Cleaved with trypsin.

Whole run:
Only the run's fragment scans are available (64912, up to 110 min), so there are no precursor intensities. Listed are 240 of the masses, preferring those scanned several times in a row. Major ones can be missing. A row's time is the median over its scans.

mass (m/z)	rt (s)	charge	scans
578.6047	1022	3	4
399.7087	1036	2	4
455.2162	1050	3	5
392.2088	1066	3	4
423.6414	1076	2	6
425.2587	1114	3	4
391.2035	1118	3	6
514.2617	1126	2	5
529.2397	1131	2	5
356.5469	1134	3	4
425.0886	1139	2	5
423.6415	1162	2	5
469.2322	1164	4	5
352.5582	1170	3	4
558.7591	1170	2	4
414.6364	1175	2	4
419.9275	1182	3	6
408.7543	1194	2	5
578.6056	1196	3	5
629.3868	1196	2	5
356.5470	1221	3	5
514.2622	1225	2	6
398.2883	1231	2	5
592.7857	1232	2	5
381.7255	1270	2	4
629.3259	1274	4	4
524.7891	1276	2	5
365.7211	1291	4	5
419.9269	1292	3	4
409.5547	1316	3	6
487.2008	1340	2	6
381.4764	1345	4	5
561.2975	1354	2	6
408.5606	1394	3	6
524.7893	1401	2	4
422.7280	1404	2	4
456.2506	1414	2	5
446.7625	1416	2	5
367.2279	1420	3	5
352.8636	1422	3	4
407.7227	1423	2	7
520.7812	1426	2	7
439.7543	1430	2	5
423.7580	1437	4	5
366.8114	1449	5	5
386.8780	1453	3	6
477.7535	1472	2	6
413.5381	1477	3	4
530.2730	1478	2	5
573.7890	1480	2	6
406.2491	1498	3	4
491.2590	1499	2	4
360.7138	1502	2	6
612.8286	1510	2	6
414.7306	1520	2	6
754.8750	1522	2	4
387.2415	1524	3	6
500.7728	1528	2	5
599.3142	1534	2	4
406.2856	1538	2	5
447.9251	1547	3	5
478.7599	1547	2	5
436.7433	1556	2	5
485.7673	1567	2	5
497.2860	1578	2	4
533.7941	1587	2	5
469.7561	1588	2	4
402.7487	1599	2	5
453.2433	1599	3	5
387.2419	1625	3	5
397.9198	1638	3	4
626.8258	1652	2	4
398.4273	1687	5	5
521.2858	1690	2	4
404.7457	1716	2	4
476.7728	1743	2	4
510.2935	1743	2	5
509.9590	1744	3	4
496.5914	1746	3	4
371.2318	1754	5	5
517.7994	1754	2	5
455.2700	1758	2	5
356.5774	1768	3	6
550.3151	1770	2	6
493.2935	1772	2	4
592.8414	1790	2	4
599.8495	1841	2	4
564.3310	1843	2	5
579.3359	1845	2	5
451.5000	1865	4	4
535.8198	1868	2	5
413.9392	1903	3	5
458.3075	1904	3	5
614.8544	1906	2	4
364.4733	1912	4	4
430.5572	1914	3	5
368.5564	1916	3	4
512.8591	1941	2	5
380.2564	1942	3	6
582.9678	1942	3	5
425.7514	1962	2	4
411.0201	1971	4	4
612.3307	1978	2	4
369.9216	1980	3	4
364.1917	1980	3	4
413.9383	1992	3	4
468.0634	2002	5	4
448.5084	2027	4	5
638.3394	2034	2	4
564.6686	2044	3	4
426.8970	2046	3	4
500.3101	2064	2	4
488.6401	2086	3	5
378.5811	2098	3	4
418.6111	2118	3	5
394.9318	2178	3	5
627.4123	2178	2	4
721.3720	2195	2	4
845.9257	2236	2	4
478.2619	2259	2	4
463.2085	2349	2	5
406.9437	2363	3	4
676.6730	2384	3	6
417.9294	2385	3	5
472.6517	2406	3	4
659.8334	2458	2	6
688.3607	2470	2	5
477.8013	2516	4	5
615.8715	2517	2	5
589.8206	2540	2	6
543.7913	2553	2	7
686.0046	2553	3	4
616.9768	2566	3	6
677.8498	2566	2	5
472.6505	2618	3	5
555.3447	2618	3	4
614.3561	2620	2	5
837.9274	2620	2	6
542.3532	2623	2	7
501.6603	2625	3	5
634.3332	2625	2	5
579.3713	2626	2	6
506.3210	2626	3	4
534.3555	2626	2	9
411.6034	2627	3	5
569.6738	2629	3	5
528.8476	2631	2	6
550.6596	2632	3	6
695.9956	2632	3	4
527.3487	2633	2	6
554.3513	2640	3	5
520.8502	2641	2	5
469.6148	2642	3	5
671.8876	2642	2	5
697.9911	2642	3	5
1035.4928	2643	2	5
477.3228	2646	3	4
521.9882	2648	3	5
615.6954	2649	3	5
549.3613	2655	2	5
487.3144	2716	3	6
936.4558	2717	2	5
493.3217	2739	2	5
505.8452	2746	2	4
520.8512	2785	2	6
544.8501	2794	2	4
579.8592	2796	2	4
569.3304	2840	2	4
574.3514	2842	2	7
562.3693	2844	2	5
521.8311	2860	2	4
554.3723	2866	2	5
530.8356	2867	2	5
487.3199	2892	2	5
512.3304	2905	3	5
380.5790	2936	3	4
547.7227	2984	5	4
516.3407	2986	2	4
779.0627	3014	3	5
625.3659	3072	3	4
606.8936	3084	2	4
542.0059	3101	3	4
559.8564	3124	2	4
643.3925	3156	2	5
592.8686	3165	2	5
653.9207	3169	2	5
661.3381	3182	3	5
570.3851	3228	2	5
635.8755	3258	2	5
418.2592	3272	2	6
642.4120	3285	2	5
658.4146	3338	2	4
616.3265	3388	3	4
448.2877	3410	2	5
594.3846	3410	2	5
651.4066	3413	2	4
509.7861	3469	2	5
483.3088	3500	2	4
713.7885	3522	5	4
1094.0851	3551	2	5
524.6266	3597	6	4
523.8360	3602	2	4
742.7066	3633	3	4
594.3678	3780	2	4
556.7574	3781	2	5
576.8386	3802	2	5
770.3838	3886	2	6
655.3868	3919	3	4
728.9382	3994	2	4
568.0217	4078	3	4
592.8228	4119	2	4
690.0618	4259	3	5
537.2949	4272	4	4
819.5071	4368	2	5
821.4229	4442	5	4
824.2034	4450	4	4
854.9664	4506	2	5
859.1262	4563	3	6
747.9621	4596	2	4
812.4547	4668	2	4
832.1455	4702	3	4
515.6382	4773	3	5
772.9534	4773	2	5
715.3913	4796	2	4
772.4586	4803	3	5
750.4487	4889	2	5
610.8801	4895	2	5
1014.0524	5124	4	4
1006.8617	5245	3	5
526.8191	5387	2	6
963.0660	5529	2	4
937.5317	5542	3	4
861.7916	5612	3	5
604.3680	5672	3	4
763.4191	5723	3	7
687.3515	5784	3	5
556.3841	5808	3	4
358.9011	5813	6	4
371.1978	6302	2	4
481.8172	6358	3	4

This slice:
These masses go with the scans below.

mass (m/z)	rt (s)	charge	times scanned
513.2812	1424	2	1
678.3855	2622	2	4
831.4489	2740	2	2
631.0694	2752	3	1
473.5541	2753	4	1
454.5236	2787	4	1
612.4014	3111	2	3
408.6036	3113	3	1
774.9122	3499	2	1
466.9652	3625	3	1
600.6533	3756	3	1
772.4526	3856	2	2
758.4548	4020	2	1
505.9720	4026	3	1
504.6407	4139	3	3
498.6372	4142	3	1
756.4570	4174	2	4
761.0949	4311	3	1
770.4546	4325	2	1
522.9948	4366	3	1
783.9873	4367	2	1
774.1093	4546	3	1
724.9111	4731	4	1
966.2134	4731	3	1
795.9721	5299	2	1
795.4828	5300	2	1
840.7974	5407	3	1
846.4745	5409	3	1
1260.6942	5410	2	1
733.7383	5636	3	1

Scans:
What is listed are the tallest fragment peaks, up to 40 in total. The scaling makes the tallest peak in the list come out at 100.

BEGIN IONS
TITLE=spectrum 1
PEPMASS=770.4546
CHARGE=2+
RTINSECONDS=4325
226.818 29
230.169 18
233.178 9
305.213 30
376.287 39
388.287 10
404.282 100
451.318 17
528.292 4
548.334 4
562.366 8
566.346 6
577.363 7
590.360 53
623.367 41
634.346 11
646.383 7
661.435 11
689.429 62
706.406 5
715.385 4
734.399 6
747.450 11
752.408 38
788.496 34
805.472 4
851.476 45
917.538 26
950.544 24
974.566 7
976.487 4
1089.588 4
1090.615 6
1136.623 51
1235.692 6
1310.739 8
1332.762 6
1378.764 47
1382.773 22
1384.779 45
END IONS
Putative peptide: (+304.21)-VWVVEGS(+27.99)K(+304.21)
Estimated confidence: 90%
Could also be: none in contention
Matched peaks:
305.213 tag ion
376.287 a1
404.282 b1
451.318 y1
548.334 y2-H2O
562.366 a2
566.346 y2
590.360 b2
623.367 y3
661.435 a3
689.429 b3
734.399 y4-H2O
752.408 y4
788.496 b4
851.476 y5
917.538 b5
950.544 y6
974.566 b6
1089.588 b7
1136.623 y7

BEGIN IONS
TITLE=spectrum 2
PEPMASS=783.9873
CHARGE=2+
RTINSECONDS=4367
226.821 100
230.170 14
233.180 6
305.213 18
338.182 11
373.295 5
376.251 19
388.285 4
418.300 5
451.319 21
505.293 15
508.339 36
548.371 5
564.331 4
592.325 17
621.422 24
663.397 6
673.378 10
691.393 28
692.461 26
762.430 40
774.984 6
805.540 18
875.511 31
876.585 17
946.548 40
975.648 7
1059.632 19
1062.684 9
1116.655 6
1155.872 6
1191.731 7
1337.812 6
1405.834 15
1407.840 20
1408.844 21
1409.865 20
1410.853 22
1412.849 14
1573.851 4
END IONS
Putative peptide: (+304.21)-AESVALALGK(+304.21)
Estimated confidence: 99%
Could also be: none in contention
Matched peaks:
305.213 tag ion
376.251 b1
451.319 y1
505.293 b2
508.339 y2
564.331 a3
592.325 b3
621.422 y3
663.397 a4
673.378 b4-H2O
691.393 b4
692.461 y4
762.430 b5
774.984 precursor-H2O^2
805.540 y5
875.511 b6
876.585 y6
946.548 b7
975.648 y7
1059.632 b8
1062.684 y8
1116.655 b9
1191.731 y9

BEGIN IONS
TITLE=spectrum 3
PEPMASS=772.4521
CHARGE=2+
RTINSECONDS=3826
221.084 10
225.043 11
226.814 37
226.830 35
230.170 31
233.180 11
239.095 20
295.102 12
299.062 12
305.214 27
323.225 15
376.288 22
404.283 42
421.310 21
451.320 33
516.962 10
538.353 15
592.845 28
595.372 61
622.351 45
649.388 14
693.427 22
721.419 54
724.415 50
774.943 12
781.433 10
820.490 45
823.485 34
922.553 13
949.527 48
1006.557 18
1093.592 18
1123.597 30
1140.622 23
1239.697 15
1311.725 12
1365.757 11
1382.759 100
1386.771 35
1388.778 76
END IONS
Compared with scan 1, this peptide measures about 3.99 Da heavier. The peaks in common include that scan's b1 and y1. Moved by the same mass: scan 1's b7 to 1093.592, y7 to 1140.622.
Putative peptide: (+304.21)-VW(+31.99)VVEGSK(+304.21)
Estimated confidence: 90%
Could also be: none in contention
Matched peaks:
305.214 tag ion
376.288 a1
404.283 b1
451.320 y1
538.353 y2
595.372 y3
622.351 b2
693.427 a3
721.419 b3
724.415 y4
820.490 b4
823.485 y5
922.553 y6
949.527 b5
1006.557 b6
1093.592 b7
1123.597 y7-NH3
1140.622 y7

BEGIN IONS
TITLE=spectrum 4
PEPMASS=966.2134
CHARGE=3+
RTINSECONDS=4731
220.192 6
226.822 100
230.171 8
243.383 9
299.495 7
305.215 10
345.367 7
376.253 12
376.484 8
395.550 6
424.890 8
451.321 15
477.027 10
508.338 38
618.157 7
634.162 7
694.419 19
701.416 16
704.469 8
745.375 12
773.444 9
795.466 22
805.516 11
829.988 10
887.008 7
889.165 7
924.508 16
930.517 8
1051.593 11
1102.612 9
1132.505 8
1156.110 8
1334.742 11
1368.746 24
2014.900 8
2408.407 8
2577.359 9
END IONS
Putative peptide: (+304.21)-ATIESYK(+304.21)GSINSLETWGK(+304.21)
Estimated confidence: 99%
Could also be: none in contention
Matched peaks:
305.215 tag ion
376.253 b1
451.321 y1
508.338 y2
694.419 y3
701.416 b7^2
773.444 b9^2
795.466 y4
829.988 b10^2
887.008 b11^2
924.508 y5
930.517 b12^2
1051.593 b14^2
1334.742 y9-NH3

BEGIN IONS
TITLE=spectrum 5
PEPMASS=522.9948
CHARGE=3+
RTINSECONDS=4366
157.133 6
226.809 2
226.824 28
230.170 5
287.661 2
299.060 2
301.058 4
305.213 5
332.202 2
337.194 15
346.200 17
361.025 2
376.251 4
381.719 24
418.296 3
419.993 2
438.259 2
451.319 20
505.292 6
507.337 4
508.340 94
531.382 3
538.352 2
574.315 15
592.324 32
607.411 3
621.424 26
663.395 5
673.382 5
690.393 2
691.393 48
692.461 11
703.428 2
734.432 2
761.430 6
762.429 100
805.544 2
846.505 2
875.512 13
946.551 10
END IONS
Same neutral mass as scan 2, in a different charge state and at about the same time. Shared peaks include scan 2's b5, b6, b7, y1, y2, y3, y4 and y5.
Putative peptide: (+304.21)-AESVALALGK(+304.21)
Estimated confidence: 99%
Could also be: none in contention
Matched peaks:
305.213 tag ion
376.251 b1
451.319 y1
505.292 b2
508.340 y2
574.315 b3-H2O
592.324 b3
621.424 y3
663.395 a4
673.382 b4-H2O
691.393 b4
692.461 y4
734.432 a5
762.429 b5
805.544 y5
875.512 b6
946.551 b7

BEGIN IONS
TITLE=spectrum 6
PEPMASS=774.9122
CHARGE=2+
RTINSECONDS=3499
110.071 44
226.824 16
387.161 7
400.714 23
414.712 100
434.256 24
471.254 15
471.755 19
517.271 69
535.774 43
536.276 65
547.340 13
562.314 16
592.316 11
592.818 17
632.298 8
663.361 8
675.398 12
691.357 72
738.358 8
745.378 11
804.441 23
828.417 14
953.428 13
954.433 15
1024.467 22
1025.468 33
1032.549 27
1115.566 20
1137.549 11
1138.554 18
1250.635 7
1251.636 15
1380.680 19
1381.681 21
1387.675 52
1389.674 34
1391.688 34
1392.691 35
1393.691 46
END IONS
Putative peptide: (+304.21)-EIQEIDLNDR
Estimated confidence: 99%
Could also be: none in contention
Matched peaks:
387.161 y3-NH3
434.256 b1
517.271 y4
547.340 b2
632.298 y5
675.398 b3
745.378 y6
804.441 b4
1032.549 b6
1115.566 y9
Probable second peptide in the scan: (+304.21)-QEEHIELIASENYTSPR [z=3] - b2 562.314, b3 691.357, b4 828.417, y8 953.428, y9 1024.467, y10 1137.549, y11 1250.635

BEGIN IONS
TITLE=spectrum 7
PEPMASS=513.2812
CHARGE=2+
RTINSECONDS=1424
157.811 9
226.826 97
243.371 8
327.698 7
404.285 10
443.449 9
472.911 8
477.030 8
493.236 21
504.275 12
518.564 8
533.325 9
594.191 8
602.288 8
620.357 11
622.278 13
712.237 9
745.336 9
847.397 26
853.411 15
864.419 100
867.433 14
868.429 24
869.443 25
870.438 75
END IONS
Putative peptide: (+304.21)-VESSSGR
Estimated confidence: 50%
Could also be: none in contention
Matched peaks:
404.285 b1
493.236 y5
504.275 precursor-H2O^2
533.325 b2
620.357 b3
622.278 y6

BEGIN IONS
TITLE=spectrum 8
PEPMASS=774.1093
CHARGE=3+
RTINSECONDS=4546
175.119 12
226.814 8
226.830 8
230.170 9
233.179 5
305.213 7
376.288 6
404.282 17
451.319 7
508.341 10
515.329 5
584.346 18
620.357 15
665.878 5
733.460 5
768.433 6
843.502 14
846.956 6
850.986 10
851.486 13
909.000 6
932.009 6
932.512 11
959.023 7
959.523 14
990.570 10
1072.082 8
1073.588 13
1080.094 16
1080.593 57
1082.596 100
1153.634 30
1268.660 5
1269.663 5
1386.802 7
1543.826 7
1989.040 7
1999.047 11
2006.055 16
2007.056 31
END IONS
Putative peptide: (+304.21)-VTDK(+304.21)DYFGTGLGIAVR
Estimated confidence: 99%
Could also be: none in contention
Matched peaks:
175.119 y1
305.213 tag ion
376.288 a1
404.282 b1
515.329 y5
584.346 b5^2
620.357 b3
665.878 b6^2
768.433 precursor-NH3^3
843.502 y9
846.956 b10^2
850.986 y13^2
851.486 y13^2 iso1
932.009 b12^2
932.512 b12^2 iso1
959.023 y15^2
959.523 y15^2 iso1
990.570 y10
1153.634 y11
1268.660 y12
1269.663 y12 iso1

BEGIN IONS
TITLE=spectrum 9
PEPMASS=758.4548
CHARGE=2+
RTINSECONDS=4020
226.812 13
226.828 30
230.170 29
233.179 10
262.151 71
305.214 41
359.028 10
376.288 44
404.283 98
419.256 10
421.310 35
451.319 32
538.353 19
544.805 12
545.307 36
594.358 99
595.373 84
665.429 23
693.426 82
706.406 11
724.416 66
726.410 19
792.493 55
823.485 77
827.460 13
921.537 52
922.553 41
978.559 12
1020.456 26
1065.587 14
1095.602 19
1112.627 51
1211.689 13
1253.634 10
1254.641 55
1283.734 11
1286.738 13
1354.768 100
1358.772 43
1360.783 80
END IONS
Against scan 1, the neutral mass is about 24.00 Da lighter. Shared peaks include that scan's b1 and y1. Moved by the same mass: that scan's b7 to 1065.587, y7 to 1112.627.
Putative peptide: (+304.21)-VW(+3.99)VVEGSK(+304.21)
Estimated confidence: 90%
Could also be: none in contention
Matched peaks:
305.214 tag ion
376.288 a1
404.283 b1
451.319 y1
538.353 y2
594.358 b2
595.373 y3
665.429 a3
693.426 b3
706.406 y4-H2O
724.416 y4
792.493 b4
823.485 y5
921.537 b5
922.553 y6
978.559 b6
1065.587 b7
1095.602 y7-NH3
1112.627 y7

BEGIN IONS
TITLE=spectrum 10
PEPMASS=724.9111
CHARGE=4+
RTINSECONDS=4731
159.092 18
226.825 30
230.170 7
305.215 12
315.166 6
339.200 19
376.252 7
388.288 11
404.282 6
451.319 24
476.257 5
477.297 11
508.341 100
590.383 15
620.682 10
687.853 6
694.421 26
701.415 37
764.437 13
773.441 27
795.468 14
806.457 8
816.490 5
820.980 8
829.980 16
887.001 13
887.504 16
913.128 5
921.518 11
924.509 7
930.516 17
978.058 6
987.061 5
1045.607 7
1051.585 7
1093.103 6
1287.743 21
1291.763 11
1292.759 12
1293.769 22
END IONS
Same neutral mass as scan 4, in a different charge state and at about the same time. Shared peaks include that scan's b11^2, b12^2, b14^2, y1, y2, y3, y4 and y5.
Putative peptide: (+304.21)-ATIESYK(+304.21)GSINSLETWGK(+304.21)
Estimated confidence: 99%
Could also be: none in contention
Matched peaks:
159.092 imm W
305.215 tag ion
315.166 internal SIN
339.200 y3-NH3^2
376.252 b1
451.319 y1
477.297 b2
508.341 y2
590.383 b3
694.421 y3
701.415 b7^2
764.437 b9-H2O^2
773.441 b9^2
795.468 y4
806.457 b5
820.980 b10-H2O^2
829.980 b10^2
887.001 b11^2
887.504 b11^2 iso1
921.518 b12-H2O^2
924.509 y5
930.516 b12^2
978.058 b13-H2O^2
987.061 b13^2
1051.585 b14^2
1093.103 b15-H2O^2

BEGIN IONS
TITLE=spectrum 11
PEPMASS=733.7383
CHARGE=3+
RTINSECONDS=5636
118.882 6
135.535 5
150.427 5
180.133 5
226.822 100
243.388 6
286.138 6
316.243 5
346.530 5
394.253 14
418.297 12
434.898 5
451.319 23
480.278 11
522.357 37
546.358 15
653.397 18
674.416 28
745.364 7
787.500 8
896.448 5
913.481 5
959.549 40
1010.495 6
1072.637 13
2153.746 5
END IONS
Putative peptide: (+304.21)-LQQLGDIVDEMMAK(+304.21)
Estimated confidence: 99%
Could also be: none in contention
Matched peaks:
286.138 internal LGD
418.297 b1
451.319 y1
522.357 y2
546.358 b2
653.397 y3
674.416 b3
787.500 b4
896.448 y5-NH3
913.481 y5
959.549 b6
1010.495 y6-H2O
1072.637 b7

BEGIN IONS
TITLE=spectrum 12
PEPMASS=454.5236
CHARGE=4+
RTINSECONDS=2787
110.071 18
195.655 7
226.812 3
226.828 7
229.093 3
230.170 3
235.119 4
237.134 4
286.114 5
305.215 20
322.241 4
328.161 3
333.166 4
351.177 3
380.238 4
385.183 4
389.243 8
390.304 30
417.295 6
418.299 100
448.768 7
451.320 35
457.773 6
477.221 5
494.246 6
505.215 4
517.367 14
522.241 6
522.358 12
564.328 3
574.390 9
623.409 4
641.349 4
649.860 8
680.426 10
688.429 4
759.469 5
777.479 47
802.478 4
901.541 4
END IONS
Putative peptide: (+304.21)-IVGNNVHPGTAK(+304.21)
Estimated confidence: 99%
Could also be: none in contention
Matched peaks:
110.071 imm H
229.093 internal NN
235.119 internal HP
237.134 internal VH
286.114 internal GNN
305.215 tag ion
328.161 internal NNV
351.177 internal NVH
380.238 y5-H2O^2
385.183 internal VGNN
389.243 y5^2
390.304 a1
418.299 b1
448.768 y6-H2O^2
451.320 y1
457.773 y6^2
517.367 b2
522.358 y2
564.328 y8^2
574.390 b3
623.409 y3
641.349 y10-NH3^2
649.860 y10^2
680.426 y4
688.429 b4
759.469 y5-H2O
777.479 y5
802.478 b5
901.541 b6

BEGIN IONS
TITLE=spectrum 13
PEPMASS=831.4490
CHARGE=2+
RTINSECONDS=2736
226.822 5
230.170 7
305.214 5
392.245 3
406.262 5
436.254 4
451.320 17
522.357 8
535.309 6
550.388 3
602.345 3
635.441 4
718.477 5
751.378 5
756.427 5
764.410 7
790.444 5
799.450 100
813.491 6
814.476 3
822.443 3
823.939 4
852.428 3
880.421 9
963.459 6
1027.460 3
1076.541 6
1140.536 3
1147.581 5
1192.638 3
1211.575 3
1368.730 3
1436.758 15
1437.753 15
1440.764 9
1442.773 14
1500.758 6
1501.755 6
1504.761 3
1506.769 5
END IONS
Putative peptide: (+304.21)-TESEEM(+15.99)LAK(+304.21)
Estimated confidence: 99%
Could also be: none in contention
Matched peaks:
305.214 tag ion
406.262 b1
451.320 y1
522.357 y2
535.309 b2
635.441 y3
718.477 y4-CH4SO
751.378 b4
799.450 precursor-CH4SO^2
822.443 precursor-H2O^2
852.428 a5
880.421 b5
963.459 b6-CH4SO
1027.460 b6
1076.541 b7-CH4SO
1140.536 b7
1147.581 b8-CH4SO
1192.638 y8-CH4SO
1211.575 b8

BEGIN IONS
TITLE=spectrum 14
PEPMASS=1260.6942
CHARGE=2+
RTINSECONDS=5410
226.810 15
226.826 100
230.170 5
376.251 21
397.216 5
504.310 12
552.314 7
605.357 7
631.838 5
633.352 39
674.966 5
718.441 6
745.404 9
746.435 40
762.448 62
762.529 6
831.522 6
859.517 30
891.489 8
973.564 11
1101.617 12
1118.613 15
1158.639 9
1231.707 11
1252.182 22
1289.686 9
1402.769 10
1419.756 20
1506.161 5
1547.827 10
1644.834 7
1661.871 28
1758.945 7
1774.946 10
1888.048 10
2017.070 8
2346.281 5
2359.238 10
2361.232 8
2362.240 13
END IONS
Putative peptide: (+304.21)-AQELINQGMLNIEPLTYIR
Estimated confidence: 99%
Could also be: none in contention
Matched peaks:
376.251 b1
504.310 b2
552.314 y4
605.357 a3
633.352 b3
718.441 a4
746.435 b4
762.448 y6
831.522 a5
859.517 b5
891.489 y7
973.564 b6
1101.617 b7
1118.613 y9
1158.639 b8
1231.707 y10
1252.182 precursor-NH3^2
1289.686 b9
1402.769 b10
1419.756 y12
1547.827 y13
1644.834 y14-NH3
1661.871 y14
1758.945 b13
1774.946 y15
1888.048 y16
2017.070 y17
2346.281 b18

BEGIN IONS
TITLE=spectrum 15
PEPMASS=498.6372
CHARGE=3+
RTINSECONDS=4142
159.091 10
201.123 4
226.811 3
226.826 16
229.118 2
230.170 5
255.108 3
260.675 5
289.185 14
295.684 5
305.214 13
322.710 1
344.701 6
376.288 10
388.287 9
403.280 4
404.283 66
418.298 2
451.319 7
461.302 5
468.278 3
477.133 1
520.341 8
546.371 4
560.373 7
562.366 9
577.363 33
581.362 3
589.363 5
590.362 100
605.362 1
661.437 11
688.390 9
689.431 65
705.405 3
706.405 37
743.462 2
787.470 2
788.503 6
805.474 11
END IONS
Against scan 1, the neutral mass is about 46.00 Da lighter. Shared peaks include scan 1's b1, b2, b3, b4 and y1. Shifted by that mass: that scan's y2 to 520.341, y3 to 577.363, y4 to 706.405, y5 to 805.474.
Putative peptide: (+304.21)-VWVVEGS(-18.01)K(+304.21)
Estimated confidence: 90%
Could also be: none in contention
Matched peaks:
159.091 imm W
201.123 internal VE-CO
229.118 internal VE
260.675 y2^2
289.185 y3^2
305.214 tag ion
344.701 y4-H2O^2
376.288 a1
404.283 b1
451.319 y1
520.341 y2
562.366 a2
577.363 y3
590.362 b2
661.437 a3
688.390 y4-H2O
689.431 b3
706.405 y4
787.470 y5-H2O
788.503 b4
805.474 y5

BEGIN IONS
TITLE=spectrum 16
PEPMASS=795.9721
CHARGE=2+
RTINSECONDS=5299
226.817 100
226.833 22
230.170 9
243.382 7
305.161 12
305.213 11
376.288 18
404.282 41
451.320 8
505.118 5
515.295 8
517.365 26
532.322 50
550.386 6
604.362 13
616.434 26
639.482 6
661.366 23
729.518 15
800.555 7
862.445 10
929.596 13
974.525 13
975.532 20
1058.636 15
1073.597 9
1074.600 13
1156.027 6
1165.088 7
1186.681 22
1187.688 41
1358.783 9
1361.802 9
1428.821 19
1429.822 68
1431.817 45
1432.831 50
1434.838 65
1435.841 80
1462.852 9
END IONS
Putative peptide: (+304.21)-VLVLAEEPIFR isolated at M+1
Estimated confidence: 90%
Could also be: none in contention
Matched peaks:
305.161 y2-NH3
305.213 tag ion
376.288 a1
404.282 b1
515.295 y4-NH3
517.365 b2
532.322 y4
616.434 b3
661.366 y5
729.518 b4
800.555 b5
929.596 b6
974.525 y8
975.532 y8 iso1
1058.636 b7
1073.597 y9
1074.600 y9 iso1
1186.681 y10
1187.688 y10 iso1

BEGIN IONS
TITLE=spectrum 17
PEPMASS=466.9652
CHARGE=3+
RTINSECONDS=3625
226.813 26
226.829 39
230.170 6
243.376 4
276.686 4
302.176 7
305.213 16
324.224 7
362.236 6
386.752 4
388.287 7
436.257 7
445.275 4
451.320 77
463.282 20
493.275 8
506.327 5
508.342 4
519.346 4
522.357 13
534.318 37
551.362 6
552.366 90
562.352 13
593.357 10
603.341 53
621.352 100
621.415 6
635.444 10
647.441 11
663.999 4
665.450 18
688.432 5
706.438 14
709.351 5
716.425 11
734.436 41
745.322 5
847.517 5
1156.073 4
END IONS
Putative peptide: (+304.21)-GTASLLTK(+304.21)
Estimated confidence: 99%
Could also be: none in contention
Matched peaks:
276.686 y2^2
305.213 tag ion
324.224 y3-H2O^2
362.236 b1
445.275 b2-H2O
451.320 y1
463.282 b2
506.327 a3
534.318 b3
552.366 y2
593.357 a4
603.341 b4-H2O
621.352 b4
647.441 y3-H2O
665.450 y3
706.438 a5
716.425 b5-H2O
734.436 b5
847.517 b6

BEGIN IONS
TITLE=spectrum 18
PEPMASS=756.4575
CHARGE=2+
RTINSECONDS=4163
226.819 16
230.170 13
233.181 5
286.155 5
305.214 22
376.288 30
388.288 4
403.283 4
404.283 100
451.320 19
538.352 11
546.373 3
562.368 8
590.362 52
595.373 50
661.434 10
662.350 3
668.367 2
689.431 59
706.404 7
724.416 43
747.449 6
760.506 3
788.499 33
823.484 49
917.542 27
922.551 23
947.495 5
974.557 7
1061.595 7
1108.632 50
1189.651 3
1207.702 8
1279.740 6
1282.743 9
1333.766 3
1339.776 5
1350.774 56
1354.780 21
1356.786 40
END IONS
Compared with scan 9, the neutral mass is about 3.99 Da lighter. Recurring here: scan 9's b1, y1, y2, y3, y4, y5 and y6. Moved by the same mass: that scan's b2 to 590.362, b3 to 689.431, b4 to 788.499, b5 to 917.542, b6 to 974.557.
Putative peptide: (+304.21)-VWVVEGSK(+304.21)
Estimated confidence: 99%
Could also be: none in contention
Matched peaks:
286.155 internal WV
305.214 tag ion
376.288 a1
404.283 b1
451.320 y1
538.352 y2
562.368 a2
590.362 b2
595.373 y3
661.434 a3
689.431 b3
706.404 y4-H2O
724.416 y4
747.449 precursor-H2O^2
760.506 a4
788.499 b4
823.484 y5
917.542 b5
922.551 y6
974.557 b6
1061.595 b7
1108.632 y7

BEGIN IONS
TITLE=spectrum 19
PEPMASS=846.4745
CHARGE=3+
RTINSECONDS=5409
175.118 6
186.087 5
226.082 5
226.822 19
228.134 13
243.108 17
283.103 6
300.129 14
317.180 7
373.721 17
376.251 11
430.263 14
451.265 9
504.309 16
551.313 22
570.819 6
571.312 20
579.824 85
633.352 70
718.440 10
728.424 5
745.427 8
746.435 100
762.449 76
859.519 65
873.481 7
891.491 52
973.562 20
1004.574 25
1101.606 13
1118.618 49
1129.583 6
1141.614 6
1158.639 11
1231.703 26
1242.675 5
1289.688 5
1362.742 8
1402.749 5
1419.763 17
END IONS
Putative peptide: (+304.21)-AQELINQGM(+15.99)LNIEPLTYIR isolated at M+1
Estimated confidence: 90%
Could also be: none in contention
Matched peaks:
175.118 y1
186.087 internal QG
228.134 internal IN
243.108 internal NQ
300.129 internal NQG
376.251 b1
451.265 y3
504.309 b2
633.352 b3
718.440 a4
728.424 b4-H2O
745.427 y6-NH3
746.435 b4
762.449 y6
859.519 b5
873.481 y7-H2O
891.491 y7
973.562 b6
1004.574 y8
1118.618 y9
1141.614 b8-NH3
1158.639 b8
1231.703 y10

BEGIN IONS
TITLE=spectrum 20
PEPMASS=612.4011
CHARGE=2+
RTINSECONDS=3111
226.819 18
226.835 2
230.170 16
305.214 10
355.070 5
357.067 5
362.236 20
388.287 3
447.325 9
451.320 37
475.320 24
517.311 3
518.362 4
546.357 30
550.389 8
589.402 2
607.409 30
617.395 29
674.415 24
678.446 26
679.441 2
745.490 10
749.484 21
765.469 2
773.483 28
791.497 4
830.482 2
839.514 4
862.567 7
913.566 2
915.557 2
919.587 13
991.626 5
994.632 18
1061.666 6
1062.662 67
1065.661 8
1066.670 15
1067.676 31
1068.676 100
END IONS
Putative peptide: (+304.21)-GLAAGVK(+304.21)
Estimated confidence: 99%
Could also be: none in contention
Matched peaks:
305.214 tag ion
362.236 b1
447.325 a2
451.320 y1
475.320 b2
518.362 a3
546.357 b3
550.389 y2
589.402 y3-H2O
607.409 y3
617.395 b4
674.415 b5
678.446 y4
745.490 a6
749.484 y5
773.483 b6
862.567 y6

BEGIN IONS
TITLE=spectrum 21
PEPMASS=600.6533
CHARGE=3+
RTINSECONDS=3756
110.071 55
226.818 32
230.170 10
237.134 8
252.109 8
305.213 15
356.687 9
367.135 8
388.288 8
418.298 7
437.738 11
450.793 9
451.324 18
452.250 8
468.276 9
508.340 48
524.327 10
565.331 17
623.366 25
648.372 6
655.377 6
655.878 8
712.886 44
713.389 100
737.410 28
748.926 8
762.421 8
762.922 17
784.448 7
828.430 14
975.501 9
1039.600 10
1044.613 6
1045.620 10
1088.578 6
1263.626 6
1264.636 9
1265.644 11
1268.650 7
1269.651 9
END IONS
Putative peptide: (+304.21)-M(+15.99)IM(+15.99)LFTNSHTIR
Estimated confidence: 90%
Could also be: none in contention
Matched peaks:
110.071 imm H
305.213 tag ion
452.250 b1
565.331 b2
648.372 b3-CH4SO
828.430 y7
975.501 y8
1088.578 y9

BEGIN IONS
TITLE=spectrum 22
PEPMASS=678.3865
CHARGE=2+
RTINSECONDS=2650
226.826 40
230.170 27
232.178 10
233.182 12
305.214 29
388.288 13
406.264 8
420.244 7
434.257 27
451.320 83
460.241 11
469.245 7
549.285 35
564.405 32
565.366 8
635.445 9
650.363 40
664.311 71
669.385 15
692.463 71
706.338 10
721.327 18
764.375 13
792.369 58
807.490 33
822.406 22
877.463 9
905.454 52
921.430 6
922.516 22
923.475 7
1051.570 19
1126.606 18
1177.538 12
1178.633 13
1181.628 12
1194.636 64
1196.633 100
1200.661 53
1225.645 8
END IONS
Putative peptide: (+304.21)-EDDGALK(+304.21)
Estimated confidence: 99%
Could also be: none in contention
Matched peaks:
305.214 tag ion
406.264 a1
434.257 b1
451.320 y1
549.285 b2
564.405 y2
635.445 y3
664.311 b3
669.385 precursor-H2O^2
692.463 y4
721.327 b4
764.375 a5
792.369 b5
807.490 y5
877.463 a6
905.454 b6
922.516 y6
Probable second peptide in the scan: (+304.21)-NDGDSQFIR [z=2] - y5 650.363, b4 706.338, y7 822.406, b6 921.430

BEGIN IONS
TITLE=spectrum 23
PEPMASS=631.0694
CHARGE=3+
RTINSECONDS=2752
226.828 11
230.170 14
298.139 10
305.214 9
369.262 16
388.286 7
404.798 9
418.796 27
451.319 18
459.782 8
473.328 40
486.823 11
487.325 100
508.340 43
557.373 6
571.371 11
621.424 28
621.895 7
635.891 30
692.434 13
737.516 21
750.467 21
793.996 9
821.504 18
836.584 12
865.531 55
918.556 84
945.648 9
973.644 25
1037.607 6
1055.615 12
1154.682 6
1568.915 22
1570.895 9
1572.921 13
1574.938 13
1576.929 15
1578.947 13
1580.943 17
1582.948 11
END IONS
Putative peptide: (+304.21)-K(+304.21)VHPAELGK(+304.21)
Estimated confidence: 99%
Could also be: none in contention
Matched peaks:
298.139 internal PAE
305.214 tag ion
369.262 b1^2
418.796 b2^2
451.319 y1
459.782 y6^2
487.325 b3^2
508.340 y2
571.371 b5^2
621.424 y3
635.891 b6^2
692.434 b7^2
737.516 b1
750.467 y4
821.504 y5
836.584 b2
918.556 y6
945.648 a3
973.644 b3
1037.607 y7-H2O
1055.615 y7
1154.682 y8

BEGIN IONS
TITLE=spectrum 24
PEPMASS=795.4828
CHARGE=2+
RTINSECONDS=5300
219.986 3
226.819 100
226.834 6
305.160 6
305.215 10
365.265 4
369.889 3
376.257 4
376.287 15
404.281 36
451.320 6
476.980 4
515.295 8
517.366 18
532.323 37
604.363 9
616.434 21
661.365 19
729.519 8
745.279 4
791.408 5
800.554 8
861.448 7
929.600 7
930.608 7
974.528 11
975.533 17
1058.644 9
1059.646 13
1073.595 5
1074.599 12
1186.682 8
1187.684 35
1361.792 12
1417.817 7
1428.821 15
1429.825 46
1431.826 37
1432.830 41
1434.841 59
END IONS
Putative peptide: (+304.21)-VLVLAEEPIFR
Estimated confidence: 99%
Could also be: none in contention
Matched peaks:
305.160 y2-NH3
305.215 tag ion
376.287 a1
404.281 b1
515.295 y4-NH3
517.366 b2
532.323 y4
616.434 b3
661.365 y5
729.519 b4
800.554 b5
861.448 y7
929.600 b6
930.608 b6 iso1
974.528 y8
1058.644 b7
1073.595 y9
1186.682 y10

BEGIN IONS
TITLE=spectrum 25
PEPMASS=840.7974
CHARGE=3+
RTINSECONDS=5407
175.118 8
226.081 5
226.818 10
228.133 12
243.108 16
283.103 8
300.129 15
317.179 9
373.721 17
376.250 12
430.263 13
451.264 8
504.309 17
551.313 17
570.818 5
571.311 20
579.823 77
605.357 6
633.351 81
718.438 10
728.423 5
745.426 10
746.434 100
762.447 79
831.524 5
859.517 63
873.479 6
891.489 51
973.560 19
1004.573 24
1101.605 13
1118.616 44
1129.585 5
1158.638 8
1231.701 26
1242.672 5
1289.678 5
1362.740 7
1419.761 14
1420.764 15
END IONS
The same neutral mass as scan 14, at another charge and at about the same time. Recurring here: that scan's b6, b8, b9, y6, y7, y9, y10 and y12.
Putative peptide: (+304.21)-AQELINQGMLNIEPLTYIR
Estimated confidence: 99%
Could also be: none in contention
Matched peaks:
175.118 y1
228.133 internal IN
243.108 internal NQ
300.129 internal NQG
376.250 b1
451.264 y3
504.309 b2
605.357 a3
633.351 b3
718.438 a4
728.423 b4-H2O
745.426 y6-NH3
746.434 b4
762.447 y6
831.524 a5
859.517 b5
873.479 y7-H2O
891.489 y7
973.560 b6
1004.573 y8
1118.616 y9
1158.638 b8
1231.701 y10
1289.678 b9
1362.740 y11
1419.761 y12
1420.764 y12 iso1

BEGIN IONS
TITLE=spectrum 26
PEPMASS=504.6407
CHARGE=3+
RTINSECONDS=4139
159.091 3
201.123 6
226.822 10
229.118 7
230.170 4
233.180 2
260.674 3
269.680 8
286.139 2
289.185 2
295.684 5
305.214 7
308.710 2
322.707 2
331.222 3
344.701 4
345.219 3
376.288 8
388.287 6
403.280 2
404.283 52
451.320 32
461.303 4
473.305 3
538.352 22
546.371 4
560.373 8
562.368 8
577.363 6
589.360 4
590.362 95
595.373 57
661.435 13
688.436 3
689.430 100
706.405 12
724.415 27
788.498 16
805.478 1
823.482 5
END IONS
Same neutral mass as scan 18, in a different charge state and at about the same time. The peaks in common include that scan's b2, b3, b4, y1, y2, y3, y4 and y5.
Putative peptide: (+304.21)-VWVVEGSK(+304.21)
Estimated confidence: 99%
Could also be: none in contention
Matched peaks:
159.091 imm W
201.123 internal VE-CO
229.118 internal VE
260.674 y2-H2O^2
269.680 y2^2
286.139 internal VEG
289.185 y3-H2O^2
305.214 tag ion
376.288 a1
404.283 b1
451.320 y1
538.352 y2
562.368 a2
577.363 y3-H2O
590.362 b2
595.373 y3
661.435 a3
689.430 b3
706.405 y4-H2O
724.415 y4
788.498 b4
805.478 y5-H2O
823.482 y5

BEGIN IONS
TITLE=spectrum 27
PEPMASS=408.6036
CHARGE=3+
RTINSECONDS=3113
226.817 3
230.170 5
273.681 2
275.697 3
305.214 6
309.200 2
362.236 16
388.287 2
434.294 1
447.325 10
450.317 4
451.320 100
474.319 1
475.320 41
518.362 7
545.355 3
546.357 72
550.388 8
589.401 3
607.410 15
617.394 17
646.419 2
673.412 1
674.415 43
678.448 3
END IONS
Same neutral mass as scan 20, in a different charge state and at about the same time. Recurring here: that scan's b2, b3, b4, b5, y1, y2, y3 and y4.
Putative peptide: (+304.21)-GLAAGVK(+304.21)
Estimated confidence: 99%
Could also be: none in contention
Matched peaks:
275.697 y2^2
305.214 tag ion
362.236 b1
434.294 y1-NH3
447.325 a2
451.320 y1
475.320 b2
518.362 a3
546.357 b3
550.388 y2
589.401 y3-H2O
607.410 y3
617.394 b4
646.419 a5
674.415 b5
678.448 y4

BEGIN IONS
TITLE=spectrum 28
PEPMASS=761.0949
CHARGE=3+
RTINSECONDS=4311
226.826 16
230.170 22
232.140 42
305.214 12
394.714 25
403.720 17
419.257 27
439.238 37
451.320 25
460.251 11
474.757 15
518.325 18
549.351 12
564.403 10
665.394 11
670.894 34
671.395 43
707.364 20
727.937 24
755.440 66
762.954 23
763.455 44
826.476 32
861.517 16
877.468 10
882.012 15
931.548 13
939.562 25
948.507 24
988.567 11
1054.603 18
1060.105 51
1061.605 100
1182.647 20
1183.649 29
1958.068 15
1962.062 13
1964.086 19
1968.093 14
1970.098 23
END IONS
Putative peptide: (+304.21)-GSGNSVAALLGNSNGNLK(+304.21)
Estimated confidence: 90%
Could also be: none in contention
Matched peaks:
305.214 tag ion
451.320 y1
564.403 y2
707.364 b5
877.468 b7
948.507 b8
Probable second peptide in the scan: (+304.21)-NVFK(+304.21)NEIAPVVVEGR [z=3] - y2 232.140, y4 460.251, b2 518.325, b3 665.394, y7 755.440, y8 826.476, y9 939.562, y11 1182.647

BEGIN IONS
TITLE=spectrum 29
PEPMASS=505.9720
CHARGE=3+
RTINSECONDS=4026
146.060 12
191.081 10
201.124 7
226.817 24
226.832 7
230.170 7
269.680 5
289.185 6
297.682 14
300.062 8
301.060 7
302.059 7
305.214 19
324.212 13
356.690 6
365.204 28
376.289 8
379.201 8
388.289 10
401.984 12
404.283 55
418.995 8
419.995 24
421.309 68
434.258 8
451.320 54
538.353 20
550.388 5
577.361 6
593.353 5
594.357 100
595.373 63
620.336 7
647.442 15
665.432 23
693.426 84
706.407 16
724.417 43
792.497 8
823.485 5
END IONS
Same neutral mass as scan 9, at another charge and at about the same time. The peaks in common include that scan's b2, b3, b4, y1, y2, y3, y4 and y5.
Putative peptide: (+304.21)-VW(+3.99)VVEGSK(+304.21)
Estimated confidence: 90%
Could also be: none in contention
Matched peaks:
269.680 y2^2
289.185 y3-H2O^2
305.214 tag ion
376.289 a1
404.283 b1
451.320 y1
538.353 y2
577.361 y3-H2O
594.357 b2
595.373 y3
665.432 a3
693.426 b3
706.407 y4-H2O
724.417 y4
792.497 b4
823.485 y5

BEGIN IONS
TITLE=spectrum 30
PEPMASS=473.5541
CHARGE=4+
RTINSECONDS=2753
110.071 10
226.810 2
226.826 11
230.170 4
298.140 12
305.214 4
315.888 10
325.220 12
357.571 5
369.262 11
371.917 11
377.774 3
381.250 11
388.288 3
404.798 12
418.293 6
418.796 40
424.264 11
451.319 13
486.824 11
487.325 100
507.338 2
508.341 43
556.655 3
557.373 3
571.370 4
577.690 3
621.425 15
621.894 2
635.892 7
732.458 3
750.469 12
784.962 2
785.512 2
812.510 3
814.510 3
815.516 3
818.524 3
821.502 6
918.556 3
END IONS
The same neutral mass as scan 23, at another charge and at about the same time. Shared peaks include scan 23's b5^2, b6^2, y1, y2, y3, y4, y5 and y6.
Putative peptide: (+304.21)-K(+304.21)VHPAELGK(+304.21)
Estimated confidence: 99%
Could also be: none in contention
Matched peaks:
110.071 imm H
298.140 internal PAE
305.214 tag ion
325.220 b3^3
357.571 b4^3
369.262 b1^2
381.250 b5^3
418.796 b2^2
424.264 b6^3
451.319 y1
487.325 b3^2
508.341 y2
571.370 b5^2
621.425 y3
635.892 b6^2
732.458 y4-H2O
750.469 y4
821.502 y5
918.556 y6

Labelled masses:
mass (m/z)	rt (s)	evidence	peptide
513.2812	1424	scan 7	(+304.21)-VESSSGR (only a guess)
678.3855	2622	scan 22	(+304.21)-EDDGALK(+304.21)
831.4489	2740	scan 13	(+304.21)-TESEEM(+15.99)LAK(+304.21)
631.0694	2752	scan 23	(+304.21)-K(+304.21)VHPAELGK(+304.21)
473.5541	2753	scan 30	(+304.21)-K(+304.21)VHPAELGK(+304.21)
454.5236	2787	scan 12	(+304.21)-IVGNNVHPGTAK(+304.21)
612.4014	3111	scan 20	(+304.21)-GLAAGVK(+304.21)
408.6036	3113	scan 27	(+304.21)-GLAAGVK(+304.21)
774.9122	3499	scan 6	(+304.21)-EIQEIDLNDR
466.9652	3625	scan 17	(+304.21)-GTASLLTK(+304.21)
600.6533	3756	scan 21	(+304.21)-M(+15.99)IM(+15.99)LFTNSHTIR
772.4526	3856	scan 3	(+304.21)-VW(+31.99)VVEGSK(+304.21)
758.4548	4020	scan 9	(+304.21)-VW(+3.99)VVEGSK(+304.21)
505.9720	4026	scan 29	(+304.21)-VW(+3.99)VVEGSK(+304.21)
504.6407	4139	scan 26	(+304.21)-VWVVEGSK(+304.21)
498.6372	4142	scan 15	(+304.21)-VWVVEGS(-18.01)K(+304.21)
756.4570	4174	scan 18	(+304.21)-VWVVEGSK(+304.21)
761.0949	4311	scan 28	(+304.21)-GSGNSVAALLGNSNGNLK(+304.21)
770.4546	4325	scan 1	(+304.21)-VWVVEGS(+27.99)K(+304.21)
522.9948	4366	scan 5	(+304.21)-AESVALALGK(+304.21)
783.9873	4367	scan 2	(+304.21)-AESVALALGK(+304.21)
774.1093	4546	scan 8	(+304.21)-VTDK(+304.21)DYFGTGLGIAVR
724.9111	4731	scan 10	(+304.21)-ATIESYK(+304.21)GSINSLETWGK(+304.21)
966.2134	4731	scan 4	(+304.21)-ATIESYK(+304.21)GSINSLETWGK(+304.21)
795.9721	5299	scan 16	(+304.21)-VLVLAEEPIFR isolated at M+1
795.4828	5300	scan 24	(+304.21)-VLVLAEEPIFR
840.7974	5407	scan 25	(+304.21)-AQELINQGMLNIEPLTYIR
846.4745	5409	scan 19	(+304.21)-AQELINQGM(+15.99)LNIEPLTYIR isolated at M+1
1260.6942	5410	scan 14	(+304.21)-AQELINQGMLNIEPLTYIR
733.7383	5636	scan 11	(+304.21)-LQQLGDIVDEMMAK(+304.21)